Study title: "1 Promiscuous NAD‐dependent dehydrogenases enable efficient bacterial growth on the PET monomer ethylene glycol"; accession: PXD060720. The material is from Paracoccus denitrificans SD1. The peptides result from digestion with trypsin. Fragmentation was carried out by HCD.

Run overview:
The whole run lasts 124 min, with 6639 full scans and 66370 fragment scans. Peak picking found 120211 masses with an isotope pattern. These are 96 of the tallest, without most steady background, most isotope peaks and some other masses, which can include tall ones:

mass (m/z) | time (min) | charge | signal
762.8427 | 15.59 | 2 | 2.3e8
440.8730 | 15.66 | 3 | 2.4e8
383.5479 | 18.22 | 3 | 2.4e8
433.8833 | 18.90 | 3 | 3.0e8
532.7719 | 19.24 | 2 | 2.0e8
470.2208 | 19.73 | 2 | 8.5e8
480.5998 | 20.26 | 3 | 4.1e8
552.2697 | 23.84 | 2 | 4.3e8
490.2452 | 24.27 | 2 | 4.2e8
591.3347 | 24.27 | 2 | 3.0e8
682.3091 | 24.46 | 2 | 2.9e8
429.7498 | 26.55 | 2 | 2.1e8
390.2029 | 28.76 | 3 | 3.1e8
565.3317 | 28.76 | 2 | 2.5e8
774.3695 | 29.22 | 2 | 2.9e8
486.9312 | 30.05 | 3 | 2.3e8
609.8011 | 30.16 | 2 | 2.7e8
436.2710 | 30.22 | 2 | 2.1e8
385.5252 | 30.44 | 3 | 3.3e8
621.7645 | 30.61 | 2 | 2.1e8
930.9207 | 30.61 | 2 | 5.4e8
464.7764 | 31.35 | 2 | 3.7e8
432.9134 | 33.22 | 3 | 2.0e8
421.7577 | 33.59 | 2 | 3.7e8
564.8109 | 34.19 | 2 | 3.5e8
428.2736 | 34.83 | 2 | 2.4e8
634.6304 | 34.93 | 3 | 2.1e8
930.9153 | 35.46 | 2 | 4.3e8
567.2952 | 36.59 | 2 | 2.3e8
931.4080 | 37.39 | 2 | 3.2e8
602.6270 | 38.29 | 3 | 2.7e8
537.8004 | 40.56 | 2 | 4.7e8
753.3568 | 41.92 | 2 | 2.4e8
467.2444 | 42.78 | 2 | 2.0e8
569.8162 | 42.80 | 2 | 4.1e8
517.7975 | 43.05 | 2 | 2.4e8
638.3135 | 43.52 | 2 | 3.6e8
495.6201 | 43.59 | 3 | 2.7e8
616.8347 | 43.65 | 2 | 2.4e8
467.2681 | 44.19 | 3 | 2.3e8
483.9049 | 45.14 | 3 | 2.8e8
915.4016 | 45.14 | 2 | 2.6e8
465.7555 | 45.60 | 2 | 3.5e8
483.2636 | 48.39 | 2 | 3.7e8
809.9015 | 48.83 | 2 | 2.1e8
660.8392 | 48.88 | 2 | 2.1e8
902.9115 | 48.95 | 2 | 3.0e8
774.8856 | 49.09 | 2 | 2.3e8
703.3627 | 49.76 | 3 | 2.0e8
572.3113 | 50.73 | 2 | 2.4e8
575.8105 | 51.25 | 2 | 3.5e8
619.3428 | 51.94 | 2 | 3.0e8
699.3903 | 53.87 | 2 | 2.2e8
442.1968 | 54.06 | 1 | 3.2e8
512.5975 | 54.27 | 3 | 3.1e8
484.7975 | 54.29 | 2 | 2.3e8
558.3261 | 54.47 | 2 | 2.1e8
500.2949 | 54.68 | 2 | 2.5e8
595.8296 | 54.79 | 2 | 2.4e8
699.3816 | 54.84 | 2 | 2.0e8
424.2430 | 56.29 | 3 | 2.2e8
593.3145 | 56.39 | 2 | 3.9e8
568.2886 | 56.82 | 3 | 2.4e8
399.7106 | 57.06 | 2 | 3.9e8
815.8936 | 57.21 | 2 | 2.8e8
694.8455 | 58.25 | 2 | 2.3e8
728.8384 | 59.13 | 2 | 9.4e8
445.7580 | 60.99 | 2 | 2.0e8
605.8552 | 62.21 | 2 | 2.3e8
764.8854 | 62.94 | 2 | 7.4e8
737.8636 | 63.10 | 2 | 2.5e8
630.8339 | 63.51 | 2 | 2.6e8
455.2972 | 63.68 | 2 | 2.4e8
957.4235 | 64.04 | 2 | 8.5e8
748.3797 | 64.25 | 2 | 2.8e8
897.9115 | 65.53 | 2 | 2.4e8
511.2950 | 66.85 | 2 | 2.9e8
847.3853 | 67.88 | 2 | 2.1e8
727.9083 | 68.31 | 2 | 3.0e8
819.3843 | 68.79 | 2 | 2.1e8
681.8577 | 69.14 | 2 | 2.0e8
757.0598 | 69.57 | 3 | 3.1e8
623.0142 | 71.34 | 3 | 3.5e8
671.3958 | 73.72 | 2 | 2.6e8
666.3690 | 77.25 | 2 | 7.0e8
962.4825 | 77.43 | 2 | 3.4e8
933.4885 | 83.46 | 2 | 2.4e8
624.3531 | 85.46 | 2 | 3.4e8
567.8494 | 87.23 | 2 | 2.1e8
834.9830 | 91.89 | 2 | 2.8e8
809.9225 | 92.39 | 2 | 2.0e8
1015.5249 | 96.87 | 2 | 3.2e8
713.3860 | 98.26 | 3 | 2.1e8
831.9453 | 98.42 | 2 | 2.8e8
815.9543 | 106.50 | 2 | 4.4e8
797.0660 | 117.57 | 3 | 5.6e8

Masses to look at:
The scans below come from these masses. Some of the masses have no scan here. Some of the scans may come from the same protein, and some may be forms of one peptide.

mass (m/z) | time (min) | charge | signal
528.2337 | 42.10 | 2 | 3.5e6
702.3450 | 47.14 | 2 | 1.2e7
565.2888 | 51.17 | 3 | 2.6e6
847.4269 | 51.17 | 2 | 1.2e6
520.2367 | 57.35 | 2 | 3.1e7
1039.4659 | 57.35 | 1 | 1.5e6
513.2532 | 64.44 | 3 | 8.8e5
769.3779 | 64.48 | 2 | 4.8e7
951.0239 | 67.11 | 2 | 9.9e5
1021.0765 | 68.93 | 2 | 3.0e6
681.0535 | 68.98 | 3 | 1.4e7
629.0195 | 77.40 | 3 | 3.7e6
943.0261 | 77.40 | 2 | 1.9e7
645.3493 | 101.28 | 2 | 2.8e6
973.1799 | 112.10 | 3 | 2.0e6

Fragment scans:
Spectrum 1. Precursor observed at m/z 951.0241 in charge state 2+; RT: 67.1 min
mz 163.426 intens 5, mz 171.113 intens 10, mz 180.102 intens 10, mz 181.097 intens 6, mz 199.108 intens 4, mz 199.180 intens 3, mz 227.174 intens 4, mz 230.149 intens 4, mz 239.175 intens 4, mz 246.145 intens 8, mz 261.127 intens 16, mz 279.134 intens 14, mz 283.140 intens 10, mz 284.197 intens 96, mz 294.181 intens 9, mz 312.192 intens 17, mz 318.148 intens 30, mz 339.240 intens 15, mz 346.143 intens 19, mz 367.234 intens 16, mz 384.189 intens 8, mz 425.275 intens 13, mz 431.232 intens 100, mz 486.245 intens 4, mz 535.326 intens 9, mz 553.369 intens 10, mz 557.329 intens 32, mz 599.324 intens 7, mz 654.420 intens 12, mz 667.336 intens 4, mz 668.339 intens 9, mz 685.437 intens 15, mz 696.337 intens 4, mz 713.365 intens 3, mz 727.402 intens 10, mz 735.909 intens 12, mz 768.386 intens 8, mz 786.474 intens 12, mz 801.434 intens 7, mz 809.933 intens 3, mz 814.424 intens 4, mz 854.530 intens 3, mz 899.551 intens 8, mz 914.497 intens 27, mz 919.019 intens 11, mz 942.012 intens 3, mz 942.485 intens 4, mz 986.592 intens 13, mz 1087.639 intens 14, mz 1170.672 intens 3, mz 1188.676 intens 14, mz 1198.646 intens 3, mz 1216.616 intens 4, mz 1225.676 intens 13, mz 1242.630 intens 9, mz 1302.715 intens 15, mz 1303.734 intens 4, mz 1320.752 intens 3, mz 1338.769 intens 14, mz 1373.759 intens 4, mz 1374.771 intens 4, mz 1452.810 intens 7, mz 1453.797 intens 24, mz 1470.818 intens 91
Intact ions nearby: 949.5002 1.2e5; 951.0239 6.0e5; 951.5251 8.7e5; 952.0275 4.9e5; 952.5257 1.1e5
Top candidate: LGLM(ox)PANTTSLTKPTLIN - 0.99
From: Phosphoribosylaminoimidazole-succinocarboxamide synthase (purC, A1B601)
Peaks accounted for:
  431.23 b4
  284.20 b3
  1470.82 y14
  557.33 y5
  318.15 int. GLM(ox)
  1453.80 y14-NH3
  312.19 int. PTL
  261.13 int. LM(ox)
  367.23 b4-CH4SO
  685.44 y6
  1302.72 y12
  1087.64 y10
  1188.68 y11
  425.28 int. PTLI
  986.59 y9
  735.91 y14++
  786.47 y7
  919.02 precursor-CH4SO++
  171.11 b2
  727.40 y14-NH3++
  283.14 int. PAN
  294.18 int. PTL-H2O
  535.33 y10-H2O++
  384.19 int. PANT
  246.15 y2
  899.55 y8
  1452.81 y14-H2O
  599.32 b6
  181.10 int. PT-H2O
  199.11 int. PT
  696.34 b7-NH3
  814.42 b8
  1374.77 y13 isotope
  230.15 int. TK
  1373.76 y13
  227.17 int. LI
  1216.62 b12
  713.37 b7
  1170.67 y11-H2O
  199.18 int. LI-CO
  942.01 precursor-H2O++

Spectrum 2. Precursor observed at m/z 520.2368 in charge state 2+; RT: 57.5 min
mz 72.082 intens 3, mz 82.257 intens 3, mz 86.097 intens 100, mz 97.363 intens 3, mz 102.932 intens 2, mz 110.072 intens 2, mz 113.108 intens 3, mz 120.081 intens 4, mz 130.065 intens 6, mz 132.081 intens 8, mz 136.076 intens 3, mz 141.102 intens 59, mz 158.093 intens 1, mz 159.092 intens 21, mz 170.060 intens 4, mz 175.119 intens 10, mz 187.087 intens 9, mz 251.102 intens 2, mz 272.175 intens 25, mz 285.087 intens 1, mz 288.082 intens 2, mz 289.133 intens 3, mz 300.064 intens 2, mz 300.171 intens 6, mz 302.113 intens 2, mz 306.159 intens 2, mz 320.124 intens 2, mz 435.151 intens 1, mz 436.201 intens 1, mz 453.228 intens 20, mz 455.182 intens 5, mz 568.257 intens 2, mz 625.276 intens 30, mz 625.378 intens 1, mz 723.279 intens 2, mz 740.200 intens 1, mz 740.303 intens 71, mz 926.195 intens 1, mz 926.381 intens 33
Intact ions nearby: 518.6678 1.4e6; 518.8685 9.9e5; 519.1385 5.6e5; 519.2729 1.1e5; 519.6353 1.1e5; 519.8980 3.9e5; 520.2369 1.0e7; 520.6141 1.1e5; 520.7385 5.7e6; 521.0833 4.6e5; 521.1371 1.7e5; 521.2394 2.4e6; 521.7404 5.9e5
Top candidate: IWDGDFMR - 0.99
From: Phosphoribosylaminoimidazole-succinocarboxamide synthase (purC, A1B601)
Peaks accounted for:
  86.10 imm L/I
  740.30 y6
  926.38 y7
  625.28 y5
  272.18 a2
  159.09 imm W
  453.23 y3
  175.12 y1
  300.17 b2
  455.18 y7-NH3++
  120.08 imm F
  289.13 y2-NH3
  302.11 int. WD
  568.26 y4
  306.16 y2
  723.28 y6-NH3
  288.08 int. DGD
  320.12 int. GDF
  435.15 int. DGDF
  158.09 y1-NH3
  436.20 y3-NH3

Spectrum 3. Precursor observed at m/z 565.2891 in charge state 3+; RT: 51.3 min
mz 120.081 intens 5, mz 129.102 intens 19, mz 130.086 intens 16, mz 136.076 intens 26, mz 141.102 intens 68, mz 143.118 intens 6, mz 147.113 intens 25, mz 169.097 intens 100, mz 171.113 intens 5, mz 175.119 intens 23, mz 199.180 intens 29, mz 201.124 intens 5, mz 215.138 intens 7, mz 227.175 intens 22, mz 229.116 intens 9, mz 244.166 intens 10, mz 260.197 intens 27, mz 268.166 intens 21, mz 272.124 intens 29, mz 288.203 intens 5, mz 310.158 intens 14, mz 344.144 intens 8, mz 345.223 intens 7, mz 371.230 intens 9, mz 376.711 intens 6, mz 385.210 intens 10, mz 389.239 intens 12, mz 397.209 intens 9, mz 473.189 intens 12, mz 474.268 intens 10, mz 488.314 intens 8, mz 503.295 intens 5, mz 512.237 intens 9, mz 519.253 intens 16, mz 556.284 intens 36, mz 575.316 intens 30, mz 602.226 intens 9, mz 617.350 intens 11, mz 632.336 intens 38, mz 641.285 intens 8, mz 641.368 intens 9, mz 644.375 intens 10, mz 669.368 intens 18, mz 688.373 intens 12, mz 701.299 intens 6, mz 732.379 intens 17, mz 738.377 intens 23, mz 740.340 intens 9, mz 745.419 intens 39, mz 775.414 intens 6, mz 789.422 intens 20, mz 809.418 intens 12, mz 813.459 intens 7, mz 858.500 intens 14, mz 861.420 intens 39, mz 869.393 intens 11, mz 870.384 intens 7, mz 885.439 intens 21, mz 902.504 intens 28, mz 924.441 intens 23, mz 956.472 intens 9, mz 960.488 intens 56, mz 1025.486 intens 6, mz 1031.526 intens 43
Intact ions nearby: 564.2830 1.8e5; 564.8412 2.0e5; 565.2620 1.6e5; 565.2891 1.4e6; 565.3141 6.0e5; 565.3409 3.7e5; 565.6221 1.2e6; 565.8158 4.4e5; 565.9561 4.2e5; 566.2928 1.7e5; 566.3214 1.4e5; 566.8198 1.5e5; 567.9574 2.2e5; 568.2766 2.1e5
Top candidate: RDLGNLTDAYTEVAR - 0.99
From: Phosphoribosylaminoimidazole-succinocarboxamide synthase (purC, A1B601)
Peaks accounted for:
  556.28 b5
  575.32 y5
  136.08 imm Y
  175.12 y1
  738.38 y6
  924.44 y8
  885.44 b8
  669.37 b6
  809.42 y7
  474.27 y4
  956.47 b9
  641.37 a6
  345.22 y3
  1025.49 y9
  376.71 b7-H2O++
Further peaks fit a co-eluting peptide: LILTNAAGSLR [z=2] - b2 227.18, y2 288.20, y5 503.30, y7 688.37, y8 789.42, y9 902.50

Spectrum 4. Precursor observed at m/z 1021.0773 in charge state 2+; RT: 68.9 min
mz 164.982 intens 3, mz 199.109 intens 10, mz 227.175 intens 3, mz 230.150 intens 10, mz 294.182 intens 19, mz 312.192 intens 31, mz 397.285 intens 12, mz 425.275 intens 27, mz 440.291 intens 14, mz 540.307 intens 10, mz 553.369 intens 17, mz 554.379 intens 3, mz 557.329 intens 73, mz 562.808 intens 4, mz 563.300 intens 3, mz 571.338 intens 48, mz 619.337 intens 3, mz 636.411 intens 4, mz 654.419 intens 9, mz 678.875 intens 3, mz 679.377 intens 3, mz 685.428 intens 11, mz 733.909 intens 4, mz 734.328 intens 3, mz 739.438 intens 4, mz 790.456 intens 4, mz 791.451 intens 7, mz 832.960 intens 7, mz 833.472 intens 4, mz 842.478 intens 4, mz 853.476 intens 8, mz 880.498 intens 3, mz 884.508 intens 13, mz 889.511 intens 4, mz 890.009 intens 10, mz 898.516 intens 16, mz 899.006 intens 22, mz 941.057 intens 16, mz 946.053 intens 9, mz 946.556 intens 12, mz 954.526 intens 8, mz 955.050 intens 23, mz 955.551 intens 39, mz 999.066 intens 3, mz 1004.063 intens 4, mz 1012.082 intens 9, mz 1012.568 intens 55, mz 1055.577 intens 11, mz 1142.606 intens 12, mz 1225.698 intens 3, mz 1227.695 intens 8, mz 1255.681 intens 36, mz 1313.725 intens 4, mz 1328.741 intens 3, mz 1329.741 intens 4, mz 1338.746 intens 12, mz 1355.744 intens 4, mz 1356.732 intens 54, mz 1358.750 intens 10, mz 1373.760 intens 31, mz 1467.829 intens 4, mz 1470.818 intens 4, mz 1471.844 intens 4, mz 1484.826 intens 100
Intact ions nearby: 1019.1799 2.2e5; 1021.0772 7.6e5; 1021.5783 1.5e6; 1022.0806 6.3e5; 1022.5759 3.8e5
Compared with scan 1, the neutral mass is about 140.11 Da heavier. Shared peaks include scan 1's y5, y6, y13 and y14. Shifted by that mass: scan 1's b4 to 571.34 (b5 here), b6 to 739.44 (b7 here), b7 to 853.48 (b8 here), b8 to 954.53 (b9 here), b12 to 1356.73 (b13 here).
Top candidate: RLGLMPANTTSLTKPTLIN - 0.99
From: Phosphoribosylaminoimidazole-succinocarboxamide synthase (purC, A1B601)
Peaks accounted for:
  1484.83 b14
  557.33 y5
  1012.57 precursor-NH3++
  1356.73 b13
  571.34 b5
  955.55 b18++ isotope
  1255.68 b12
  312.19 int. PTL
  1373.76 y13
  425.28 int. PTLI
  955.05 b18++
  294.18 int. PTL-H2O
  898.52 b17++
  440.29 b4
  946.56 b18-H2O++ isotope
  1142.61 b11
  1338.75 b13-H2O
  685.43 y6
  1055.58 b10
  230.15 int. TK
  890.01 b17-NH3++
  540.31 y5-NH3
  199.11 int. PT
  946.05 b18-H2O++
  1012.08 precursor-H2O++
  853.48 b8
  954.53 b9
  1227.70 a12
  791.45 b15++
  832.96 b16-H2O++
  1470.82 y14
  1355.74 y13-H2O
  733.91 b14-H2O++
  1329.74 a13 isotope
  889.51 b17-H2O++
  739.44 b7
  562.81 b11-H2O++
  679.38 b13++ isotope
  678.88 b13++
  227.18 int. LI
  563.30 b11-NH3++
  619.34 b12-H2O++
  1328.74 a13

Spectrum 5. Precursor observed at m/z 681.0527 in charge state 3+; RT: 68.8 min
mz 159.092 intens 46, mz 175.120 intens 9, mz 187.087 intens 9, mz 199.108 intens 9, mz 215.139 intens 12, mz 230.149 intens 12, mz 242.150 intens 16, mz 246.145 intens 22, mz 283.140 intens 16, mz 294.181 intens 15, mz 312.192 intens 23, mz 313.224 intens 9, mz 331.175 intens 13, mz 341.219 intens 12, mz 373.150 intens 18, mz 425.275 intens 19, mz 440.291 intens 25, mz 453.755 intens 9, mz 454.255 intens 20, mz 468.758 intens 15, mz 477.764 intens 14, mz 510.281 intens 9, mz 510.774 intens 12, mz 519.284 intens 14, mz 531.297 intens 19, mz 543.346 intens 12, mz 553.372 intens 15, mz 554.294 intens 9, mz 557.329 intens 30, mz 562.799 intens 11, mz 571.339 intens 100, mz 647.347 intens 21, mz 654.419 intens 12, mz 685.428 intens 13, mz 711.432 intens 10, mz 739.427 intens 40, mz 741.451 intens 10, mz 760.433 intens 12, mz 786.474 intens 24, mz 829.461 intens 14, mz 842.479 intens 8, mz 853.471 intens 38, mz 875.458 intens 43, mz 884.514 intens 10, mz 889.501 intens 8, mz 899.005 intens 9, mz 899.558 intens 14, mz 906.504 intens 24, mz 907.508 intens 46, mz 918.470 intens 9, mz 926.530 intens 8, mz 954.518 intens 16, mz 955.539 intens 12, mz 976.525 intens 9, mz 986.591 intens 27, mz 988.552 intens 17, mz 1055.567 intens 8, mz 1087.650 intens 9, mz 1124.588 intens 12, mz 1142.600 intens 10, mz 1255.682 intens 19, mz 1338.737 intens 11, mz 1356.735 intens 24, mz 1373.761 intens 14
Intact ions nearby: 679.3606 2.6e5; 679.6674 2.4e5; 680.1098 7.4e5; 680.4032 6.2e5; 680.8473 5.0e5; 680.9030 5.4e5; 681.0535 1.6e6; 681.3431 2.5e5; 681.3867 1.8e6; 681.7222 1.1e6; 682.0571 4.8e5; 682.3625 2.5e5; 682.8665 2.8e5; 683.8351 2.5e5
The same neutral mass as scan 4, in a different charge state and at about the same time. Shared peaks include scan 4's b9, b10, b11, b12, b13, y5, y6 and y13.
Top candidate: RLGLMPANTTSLTKPTLIN - 0.99
From: Phosphoribosylaminoimidazole-succinocarboxamide synthase (purC, A1B601)
Peaks accounted for:
  571.34 b5
  739.43 b7
  853.47 b8
  557.33 y5
  986.59 y9
  786.47 y7
  1356.74 b13
  312.19 int. PTL
  246.15 y2
  1255.68 b12
  425.28 int. PTLI
  283.14 int. PAN
  954.52 b9
  294.18 int. PTL-H2O
  468.76 b9-H2O++
  519.28 b10-H2O++
  1373.76 y13
  899.56 y8
  477.76 b9++
  685.43 y6
  1124.59 b11-H2O
  215.14 int. LT
  341.22 y3-H2O
  230.15 int. TK
  543.35 a5
  562.80 b11-H2O++
  1142.60 b11
  711.43 a7
  199.11 int. PT
  889.50 b17-H2O++
  926.53 a9
  1055.57 b10

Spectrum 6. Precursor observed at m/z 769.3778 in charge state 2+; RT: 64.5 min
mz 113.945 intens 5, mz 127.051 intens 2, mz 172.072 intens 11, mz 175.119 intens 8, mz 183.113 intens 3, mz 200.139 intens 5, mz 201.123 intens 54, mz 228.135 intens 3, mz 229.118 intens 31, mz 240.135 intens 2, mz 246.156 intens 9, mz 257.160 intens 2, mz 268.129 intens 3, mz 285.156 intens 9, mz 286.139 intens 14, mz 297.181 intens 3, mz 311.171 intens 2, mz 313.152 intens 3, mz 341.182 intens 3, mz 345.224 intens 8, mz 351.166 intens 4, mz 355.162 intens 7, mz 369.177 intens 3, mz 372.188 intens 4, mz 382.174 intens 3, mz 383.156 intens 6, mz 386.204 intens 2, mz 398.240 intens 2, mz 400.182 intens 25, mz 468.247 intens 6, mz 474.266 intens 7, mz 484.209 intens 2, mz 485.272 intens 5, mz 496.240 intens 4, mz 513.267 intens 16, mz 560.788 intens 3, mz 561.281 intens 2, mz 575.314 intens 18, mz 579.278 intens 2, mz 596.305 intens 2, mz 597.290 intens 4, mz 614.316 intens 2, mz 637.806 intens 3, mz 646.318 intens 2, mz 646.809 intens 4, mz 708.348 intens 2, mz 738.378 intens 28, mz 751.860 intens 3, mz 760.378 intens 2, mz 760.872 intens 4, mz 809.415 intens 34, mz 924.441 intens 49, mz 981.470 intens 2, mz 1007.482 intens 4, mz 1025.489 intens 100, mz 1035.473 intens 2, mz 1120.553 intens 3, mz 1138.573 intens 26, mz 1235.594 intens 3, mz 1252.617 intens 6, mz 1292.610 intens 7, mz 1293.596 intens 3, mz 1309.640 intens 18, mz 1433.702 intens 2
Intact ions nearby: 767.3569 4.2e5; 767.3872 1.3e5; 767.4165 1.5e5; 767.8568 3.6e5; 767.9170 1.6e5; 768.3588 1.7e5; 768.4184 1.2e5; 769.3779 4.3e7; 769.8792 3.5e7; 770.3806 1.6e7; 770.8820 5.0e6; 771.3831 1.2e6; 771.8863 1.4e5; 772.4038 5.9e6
Compared with scan 3, this peptide measures about 156.10 Da lighter. Shared peaks include scan 3's y1, y3, y4, y5, y6, y7, y8 and y9. Moved by the same mass: that scan's b5 to 400.18 (b4 here), b6 to 513.27 (b5 here).
Top candidate: DLGNLTDAYTEVAR - 0.99
From: Phosphoribosylaminoimidazole-succinocarboxamide synthase (purC, A1B601)
Peaks accounted for:
  1025.49 y9
  201.12 a2
  924.44 y8
  809.42 y7
  229.12 b2
  738.38 y6
  1138.57 y10
  400.18 b4
  1309.64 y12
  575.31 y5
  513.27 b5
  286.14 b3
  172.07 int. GN
  285.16 int. LGN
  246.16 y2
  175.12 y1
  345.22 y3
  1292.61 b12
  474.27 y4
  1252.62 y11
  383.16 b4-NH3
  200.14 int. NL-CO
  485.27 a5
  372.19 a4
  496.24 b5-NH3
  760.87 precursor-NH3++
  597.29 b6-NH3
  646.81 y12-NH3++
  1007.48 y9-H2O
  560.79 y10-H2O++
  228.14 int. NL
  268.13 b3-H2O
  1120.55 y10-H2O
  382.17 b4-H2O
  1235.59 y11-NH3
  646.32 y12-H2O++
  760.38 precursor-H2O++
  596.31 b6-H2O
  561.28 y10-NH3++
  398.24 int. LGNL
  386.20 int. GNLT
  614.32 b6

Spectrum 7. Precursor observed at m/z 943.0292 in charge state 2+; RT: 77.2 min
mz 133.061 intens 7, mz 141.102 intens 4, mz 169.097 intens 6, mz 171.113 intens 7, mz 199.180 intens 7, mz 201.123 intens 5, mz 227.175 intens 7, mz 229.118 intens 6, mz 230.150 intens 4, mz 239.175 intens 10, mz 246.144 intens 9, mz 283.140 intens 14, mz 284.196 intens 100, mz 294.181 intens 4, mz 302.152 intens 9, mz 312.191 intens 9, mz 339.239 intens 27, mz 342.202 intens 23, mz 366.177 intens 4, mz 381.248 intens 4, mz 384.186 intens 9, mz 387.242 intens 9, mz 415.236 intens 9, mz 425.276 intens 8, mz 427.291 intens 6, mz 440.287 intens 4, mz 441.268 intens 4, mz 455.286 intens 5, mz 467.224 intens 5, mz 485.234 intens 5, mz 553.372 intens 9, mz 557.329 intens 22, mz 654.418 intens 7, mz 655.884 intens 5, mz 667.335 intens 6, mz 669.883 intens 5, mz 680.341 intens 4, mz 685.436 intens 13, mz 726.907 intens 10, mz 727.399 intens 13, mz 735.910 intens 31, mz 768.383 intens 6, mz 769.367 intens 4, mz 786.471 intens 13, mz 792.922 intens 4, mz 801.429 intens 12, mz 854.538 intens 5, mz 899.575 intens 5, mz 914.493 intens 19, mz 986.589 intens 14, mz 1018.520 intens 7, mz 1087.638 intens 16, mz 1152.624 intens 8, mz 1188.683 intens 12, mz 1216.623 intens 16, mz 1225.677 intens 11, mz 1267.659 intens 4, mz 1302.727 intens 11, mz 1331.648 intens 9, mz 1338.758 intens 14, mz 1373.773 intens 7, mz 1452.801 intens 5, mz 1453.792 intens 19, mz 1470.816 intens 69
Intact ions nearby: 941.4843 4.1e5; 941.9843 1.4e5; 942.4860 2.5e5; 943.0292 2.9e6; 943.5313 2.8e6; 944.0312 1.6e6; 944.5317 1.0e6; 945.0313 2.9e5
Compared with scan 1, the neutral mass is about 15.99 Da lighter. Recurring here: that scan's y7, y9, y10, y11, y12, y13, y14 and y14++. Moved by the same mass: that scan's b4 to 415.24.
Top candidate: LGLMPANTTSLTKPTLIN - 0.99
From: Phosphoribosylaminoimidazole-succinocarboxamide synthase (purC, A1B601)
Peaks accounted for:
  284.20 b3
  1470.82 y14
  735.91 y14++
  342.20 y3-NH3
  557.33 y5
  1453.79 y14-NH3
  1087.64 y10
  986.59 y9
  283.14 int. PAN
  786.47 y7
  727.40 y14-NH3++
  1188.68 y11
  801.43 y15++
  1302.73 y12
  726.91 y14-H2O++
  415.24 b4
  302.15 int. GLM
  312.19 int. PTL
  384.19 int. PANT
  387.24 a4
  246.14 y2
  425.28 int. PTLI
  133.06 y1
  171.11 b2
  1373.77 y13
  169.10 int. PA
  229.12 y2-NH3
  1452.80 y14-H2O
  201.12 int. SL
  485.23 int. PANTT
  294.18 int. PTL-H2O
  141.10 int. PA-CO
  680.34 b7-NH3
  440.29 int. LTKP
  792.92 y15-NH3++
  230.15 int. TK
Further peaks fit a co-eluting peptide: LLDIVDPTPQTVDALM(ox)K [z=2] - b2 227.18, b4 455.29, y9 1018.52, y11 1216.62, y12 1331.65

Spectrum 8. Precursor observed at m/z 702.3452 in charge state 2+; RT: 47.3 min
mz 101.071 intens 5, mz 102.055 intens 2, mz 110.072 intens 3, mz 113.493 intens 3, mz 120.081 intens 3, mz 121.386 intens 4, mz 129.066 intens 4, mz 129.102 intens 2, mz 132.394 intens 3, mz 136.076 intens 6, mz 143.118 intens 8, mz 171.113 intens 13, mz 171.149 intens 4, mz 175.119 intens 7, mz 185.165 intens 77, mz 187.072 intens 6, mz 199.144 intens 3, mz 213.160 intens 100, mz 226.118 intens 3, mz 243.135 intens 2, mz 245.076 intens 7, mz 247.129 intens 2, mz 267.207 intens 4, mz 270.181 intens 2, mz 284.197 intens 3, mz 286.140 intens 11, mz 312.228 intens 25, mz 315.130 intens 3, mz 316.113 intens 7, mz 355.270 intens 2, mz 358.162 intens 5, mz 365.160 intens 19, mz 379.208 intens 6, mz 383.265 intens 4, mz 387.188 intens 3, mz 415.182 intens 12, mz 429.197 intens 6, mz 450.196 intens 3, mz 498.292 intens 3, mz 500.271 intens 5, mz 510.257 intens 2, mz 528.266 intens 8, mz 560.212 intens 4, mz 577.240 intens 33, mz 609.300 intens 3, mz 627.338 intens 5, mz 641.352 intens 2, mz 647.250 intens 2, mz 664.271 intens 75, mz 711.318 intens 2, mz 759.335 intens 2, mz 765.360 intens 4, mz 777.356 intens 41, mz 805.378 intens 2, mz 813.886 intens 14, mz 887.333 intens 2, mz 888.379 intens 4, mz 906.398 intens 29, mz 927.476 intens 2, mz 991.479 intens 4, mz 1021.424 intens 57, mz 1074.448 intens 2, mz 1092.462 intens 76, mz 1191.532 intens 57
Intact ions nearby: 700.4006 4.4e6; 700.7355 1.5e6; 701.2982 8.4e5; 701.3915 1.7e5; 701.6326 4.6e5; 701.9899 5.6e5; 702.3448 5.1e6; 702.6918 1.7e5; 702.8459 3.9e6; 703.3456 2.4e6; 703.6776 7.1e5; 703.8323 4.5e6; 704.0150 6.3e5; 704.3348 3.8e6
Top candidate: LVVADEISPDSCR - 0.90
From: Phosphoribosylaminoimidazole-succinocarboxamide synthase (purC, A1B601)
Peaks accounted for:
  213.16 b2
  185.17 a2
  1092.46 y10
  664.27 y6
  1021.42 y9
  1191.53 y11
  777.36 y7
  577.24 y5
  906.40 y8
  312.23 b3
  365.16 y3
  171.11 int. VA
  415.18 int. VADE
  286.14 int. VAD
  143.12 int. VA-CO
  245.08 int. DE
  316.11 int. ADE
  175.12 y1
  187.07 int. AD
  429.20 int. ADEI
  627.34 b6
  358.16 int. DEI
  383.27 b4
  888.38 y8-H2O
  171.15 int. VV-CO
  560.21 y5-NH3
  498.29 b5
  199.14 int. VV
  647.25 y6-NH3
  355.27 a4
  1074.45 y10-H2O
  243.14 int. EI
  102.06 imm E
  270.18 int. VVA

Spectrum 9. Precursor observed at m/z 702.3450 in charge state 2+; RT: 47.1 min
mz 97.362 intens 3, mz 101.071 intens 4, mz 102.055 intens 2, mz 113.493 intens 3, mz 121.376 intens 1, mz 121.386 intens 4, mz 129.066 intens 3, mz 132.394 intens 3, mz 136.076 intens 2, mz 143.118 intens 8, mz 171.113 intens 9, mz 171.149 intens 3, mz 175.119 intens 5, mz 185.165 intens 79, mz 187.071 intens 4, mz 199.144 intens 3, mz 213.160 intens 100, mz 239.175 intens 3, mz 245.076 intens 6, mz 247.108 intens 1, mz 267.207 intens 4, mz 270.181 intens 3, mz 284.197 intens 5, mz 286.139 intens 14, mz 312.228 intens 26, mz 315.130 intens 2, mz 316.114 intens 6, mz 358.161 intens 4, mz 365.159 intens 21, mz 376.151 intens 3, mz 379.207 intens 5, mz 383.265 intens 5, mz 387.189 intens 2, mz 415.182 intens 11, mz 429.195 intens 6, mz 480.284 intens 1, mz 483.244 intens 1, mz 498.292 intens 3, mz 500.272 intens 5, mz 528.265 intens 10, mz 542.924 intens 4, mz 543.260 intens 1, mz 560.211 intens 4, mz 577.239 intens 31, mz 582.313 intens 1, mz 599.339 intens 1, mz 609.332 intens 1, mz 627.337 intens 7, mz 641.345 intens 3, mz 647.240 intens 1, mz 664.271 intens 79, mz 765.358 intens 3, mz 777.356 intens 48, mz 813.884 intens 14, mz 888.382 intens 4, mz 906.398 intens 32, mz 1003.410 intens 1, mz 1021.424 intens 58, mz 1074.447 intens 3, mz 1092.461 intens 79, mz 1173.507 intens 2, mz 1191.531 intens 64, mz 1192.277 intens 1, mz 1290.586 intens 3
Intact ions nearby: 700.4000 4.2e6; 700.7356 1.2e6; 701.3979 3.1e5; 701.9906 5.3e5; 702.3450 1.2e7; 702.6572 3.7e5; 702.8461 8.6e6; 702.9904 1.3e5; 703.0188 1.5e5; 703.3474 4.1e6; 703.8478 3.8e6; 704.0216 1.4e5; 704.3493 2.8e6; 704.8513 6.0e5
Same precursor as scan 8 and at about the same time. Shared peaks include scan 8's y3, y5, y6, y7, y8, y9, y10 and y11.
Top candidate: LVVADEISPDSCR - 0.90
From: Phosphoribosylaminoimidazole-succinocarboxamide synthase (purC, A1B601)
Peaks accounted for:
  213.16 b2
  1092.46 y10
  664.27 y6
  185.17 a2
  1191.53 y11
  1021.42 y9
  777.36 y7
  906.40 y8
  577.24 y5
  312.23 b3
  365.16 y3
  286.14 int. VAD
  415.18 int. VADE
  171.11 int. VA
  143.12 int. VA-CO
  627.34 b6
  316.11 int. ADE
  429.20 int. ADEI
  245.08 int. DE
  383.27 b4
  175.12 y1
  560.21 y5-NH3
  187.07 int. AD
  888.38 y8-H2O
  358.16 int. DEI
  199.14 int. VV
  171.15 int. VV-CO
  498.29 b5
  270.18 int. VVA
  1074.45 y10-H2O
  102.06 imm E
  1003.41 y9-H2O
  599.34 a6
  647.24 y6-NH3
  480.28 b5-H2O

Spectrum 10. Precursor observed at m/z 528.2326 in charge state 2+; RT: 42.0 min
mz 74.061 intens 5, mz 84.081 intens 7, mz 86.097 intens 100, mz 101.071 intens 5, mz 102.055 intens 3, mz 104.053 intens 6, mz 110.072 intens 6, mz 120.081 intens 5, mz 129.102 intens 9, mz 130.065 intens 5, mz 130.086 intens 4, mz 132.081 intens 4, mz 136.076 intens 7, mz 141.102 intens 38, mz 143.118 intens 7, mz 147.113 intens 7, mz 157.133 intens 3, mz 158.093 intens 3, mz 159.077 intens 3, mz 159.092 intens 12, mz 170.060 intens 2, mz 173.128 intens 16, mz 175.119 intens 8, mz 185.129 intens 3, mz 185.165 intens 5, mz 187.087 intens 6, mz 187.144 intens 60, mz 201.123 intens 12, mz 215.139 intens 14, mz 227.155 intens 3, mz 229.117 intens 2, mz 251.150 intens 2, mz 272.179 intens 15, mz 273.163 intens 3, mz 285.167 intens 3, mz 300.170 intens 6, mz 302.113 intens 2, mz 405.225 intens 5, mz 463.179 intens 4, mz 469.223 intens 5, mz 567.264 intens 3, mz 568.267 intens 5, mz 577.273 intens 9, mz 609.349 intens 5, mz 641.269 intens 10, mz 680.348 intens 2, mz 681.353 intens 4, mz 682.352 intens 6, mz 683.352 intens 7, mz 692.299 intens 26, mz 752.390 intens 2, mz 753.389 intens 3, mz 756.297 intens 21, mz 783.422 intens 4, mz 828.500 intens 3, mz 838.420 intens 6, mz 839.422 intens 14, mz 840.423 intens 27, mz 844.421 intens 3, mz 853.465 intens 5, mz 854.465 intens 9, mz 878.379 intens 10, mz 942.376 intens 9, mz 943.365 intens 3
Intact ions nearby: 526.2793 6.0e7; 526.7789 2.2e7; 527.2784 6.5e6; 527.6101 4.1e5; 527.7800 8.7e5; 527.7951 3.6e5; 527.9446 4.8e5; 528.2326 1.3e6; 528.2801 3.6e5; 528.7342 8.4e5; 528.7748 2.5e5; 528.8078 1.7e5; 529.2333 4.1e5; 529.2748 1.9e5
Against scan 2, this peptide measures about 15.99 Da heavier. The peaks in common include that scan's b2 and y1. Moved by the same mass: that scan's y3 to 469.22, y5 to 641.27, y6 to 756.30, y7 to 942.38.
Top candidate: IWDGDFM(ox)R - 0.99
From: Phosphoribosylaminoimidazole-succinocarboxamide synthase (purC, A1B601)
Peaks accounted for:
  86.10 imm L/I
  692.30 y6-CH4SO
  756.30 y6
  272.18 a2
  159.09 imm W
  878.38 y7-CH4SO
  641.27 y5
  942.38 y7
  577.27 y5-CH4SO
  175.12 y1
  300.17 b2
  104.05 imm M
  469.22 y3
  405.23 y3-CH4SO
  120.08 imm F
  463.18 y7-NH3++
  158.09 y1-NH3

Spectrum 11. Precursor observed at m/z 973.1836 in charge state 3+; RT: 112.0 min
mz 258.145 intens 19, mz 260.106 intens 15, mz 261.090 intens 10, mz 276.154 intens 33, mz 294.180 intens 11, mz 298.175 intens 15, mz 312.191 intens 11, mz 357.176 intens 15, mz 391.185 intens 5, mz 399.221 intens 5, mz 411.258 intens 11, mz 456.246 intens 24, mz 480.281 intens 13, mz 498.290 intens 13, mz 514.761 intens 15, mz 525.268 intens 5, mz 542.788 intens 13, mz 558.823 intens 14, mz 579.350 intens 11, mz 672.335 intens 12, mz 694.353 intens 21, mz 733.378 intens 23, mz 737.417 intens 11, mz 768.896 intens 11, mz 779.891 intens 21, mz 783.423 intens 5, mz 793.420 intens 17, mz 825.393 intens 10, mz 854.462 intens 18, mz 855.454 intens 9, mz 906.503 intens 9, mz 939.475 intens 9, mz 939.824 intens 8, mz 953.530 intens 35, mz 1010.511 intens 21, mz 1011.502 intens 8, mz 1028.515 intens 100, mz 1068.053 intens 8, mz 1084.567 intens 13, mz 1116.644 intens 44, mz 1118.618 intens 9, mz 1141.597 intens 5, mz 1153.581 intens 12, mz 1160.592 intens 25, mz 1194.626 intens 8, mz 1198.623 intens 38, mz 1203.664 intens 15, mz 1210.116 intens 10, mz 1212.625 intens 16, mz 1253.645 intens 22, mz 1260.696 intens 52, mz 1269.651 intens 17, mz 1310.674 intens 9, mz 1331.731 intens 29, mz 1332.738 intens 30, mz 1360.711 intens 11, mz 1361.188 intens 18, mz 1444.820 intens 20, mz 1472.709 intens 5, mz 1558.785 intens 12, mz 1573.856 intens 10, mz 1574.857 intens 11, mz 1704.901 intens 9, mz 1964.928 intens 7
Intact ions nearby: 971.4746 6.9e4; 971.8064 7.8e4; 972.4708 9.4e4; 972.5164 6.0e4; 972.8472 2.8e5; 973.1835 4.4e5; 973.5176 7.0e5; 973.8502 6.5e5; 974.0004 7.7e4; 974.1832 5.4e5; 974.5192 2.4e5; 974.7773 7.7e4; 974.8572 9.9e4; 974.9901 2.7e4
Top candidate: no confident match

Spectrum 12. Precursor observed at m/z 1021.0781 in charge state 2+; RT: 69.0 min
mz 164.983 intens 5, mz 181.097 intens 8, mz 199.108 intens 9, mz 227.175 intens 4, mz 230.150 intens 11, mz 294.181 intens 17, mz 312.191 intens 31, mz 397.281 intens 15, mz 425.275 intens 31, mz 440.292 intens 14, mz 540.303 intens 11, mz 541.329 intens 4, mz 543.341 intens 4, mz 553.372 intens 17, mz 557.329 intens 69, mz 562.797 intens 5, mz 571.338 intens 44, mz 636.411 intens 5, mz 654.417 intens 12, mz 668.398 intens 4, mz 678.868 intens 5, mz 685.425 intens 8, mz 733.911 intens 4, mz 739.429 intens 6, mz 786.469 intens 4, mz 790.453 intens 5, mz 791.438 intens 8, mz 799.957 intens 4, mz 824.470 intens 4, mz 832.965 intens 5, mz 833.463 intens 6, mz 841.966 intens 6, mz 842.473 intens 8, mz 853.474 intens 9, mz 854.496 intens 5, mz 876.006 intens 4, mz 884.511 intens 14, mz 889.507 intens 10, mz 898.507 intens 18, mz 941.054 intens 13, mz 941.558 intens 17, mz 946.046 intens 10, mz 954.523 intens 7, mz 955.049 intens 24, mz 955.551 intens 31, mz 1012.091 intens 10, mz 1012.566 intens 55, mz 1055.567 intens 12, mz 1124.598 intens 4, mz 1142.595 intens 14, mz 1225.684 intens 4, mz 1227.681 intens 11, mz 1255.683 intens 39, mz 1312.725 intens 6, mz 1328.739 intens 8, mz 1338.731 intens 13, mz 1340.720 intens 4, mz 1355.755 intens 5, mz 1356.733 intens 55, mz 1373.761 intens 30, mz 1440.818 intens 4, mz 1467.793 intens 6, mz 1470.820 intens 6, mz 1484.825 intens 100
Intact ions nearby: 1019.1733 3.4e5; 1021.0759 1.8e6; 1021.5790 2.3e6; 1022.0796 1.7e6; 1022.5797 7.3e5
The same precursor as scan 4 and at about the same time. The peaks in common include that scan's b14, b15++, b17++, b18++, y5, y6, y13 and y14.
Top candidate: RLGLMPANTTSLTKPTLIN - 0.99
From: Phosphoribosylaminoimidazole-succinocarboxamide synthase (purC, A1B601)
Peaks accounted for:
  1484.83 b14
  557.33 y5
  1012.57 precursor-NH3++
  1356.73 b13
  571.34 b5
  1255.68 b12
  425.28 int. PTLI
  955.55 b18++ isotope
  312.19 int. PTL
  1373.76 y13
  955.05 b18++
  898.51 b17++
  294.18 int. PTL-H2O
  1142.60 b11
  440.29 b4
  1338.73 b13-H2O
  1055.57 b10
  540.30 y5-NH3
  1227.68 a12
  230.15 int. TK
  889.51 b17-H2O++
  946.05 b18-H2O++
  199.11 int. PT
  853.47 b8
  685.43 y6
  181.10 int. PT-H2O
  842.47 b16++ isotope
  1328.74 a13
  791.44 b15++
  954.52 b9
  841.97 b16++
  1470.82 y14
  1467.79 b14-NH3
  833.46 b16-NH3++
  739.43 b7
  562.80 b11-H2O++
  678.87 b13++
  1355.76 y13-H2O
  832.97 b16-H2O++
  668.40 b6
  786.47 y7
  733.91 b14-H2O++
  543.34 a5
  227.18 int. LI
  1124.60 b11-H2O

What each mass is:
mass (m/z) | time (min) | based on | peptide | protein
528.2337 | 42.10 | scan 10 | IWDGDFM(ox)R | purC
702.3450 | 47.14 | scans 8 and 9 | LVVADEISPDSCR | purC
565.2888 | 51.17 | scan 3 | RDLGNLTDAYTEVAR | purC
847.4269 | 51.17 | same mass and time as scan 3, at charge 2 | RDLGNLTDAYTEVAR | purC
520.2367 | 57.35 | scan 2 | IWDGDFMR | purC
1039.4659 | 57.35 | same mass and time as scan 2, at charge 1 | IWDGDFMR | purC
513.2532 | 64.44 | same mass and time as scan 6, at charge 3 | DLGNLTDAYTEVAR | purC
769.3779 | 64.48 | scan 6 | DLGNLTDAYTEVAR | purC
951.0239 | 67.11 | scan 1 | LGLM(ox)PANTTSLTKPTLIN | purC
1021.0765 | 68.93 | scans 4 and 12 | RLGLMPANTTSLTKPTLIN | purC
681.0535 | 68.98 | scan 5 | RLGLMPANTTSLTKPTLIN | purC
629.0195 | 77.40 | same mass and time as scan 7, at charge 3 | LGLMPANTTSLTKPTLIN | purC
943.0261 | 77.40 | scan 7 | LGLMPANTTSLTKPTLIN | purC
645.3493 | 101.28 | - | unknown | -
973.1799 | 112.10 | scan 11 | unknown | -

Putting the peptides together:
- Scans 1, 2, 3, 4, 5, 6, 7, 8, 9, 10 and 12: 6 peptides of Phosphoribosylaminoimidazole-succinocarboxamide synthase (purC, A1B601). These scans cover residues 184-204 and 221-254 of its 254 residues.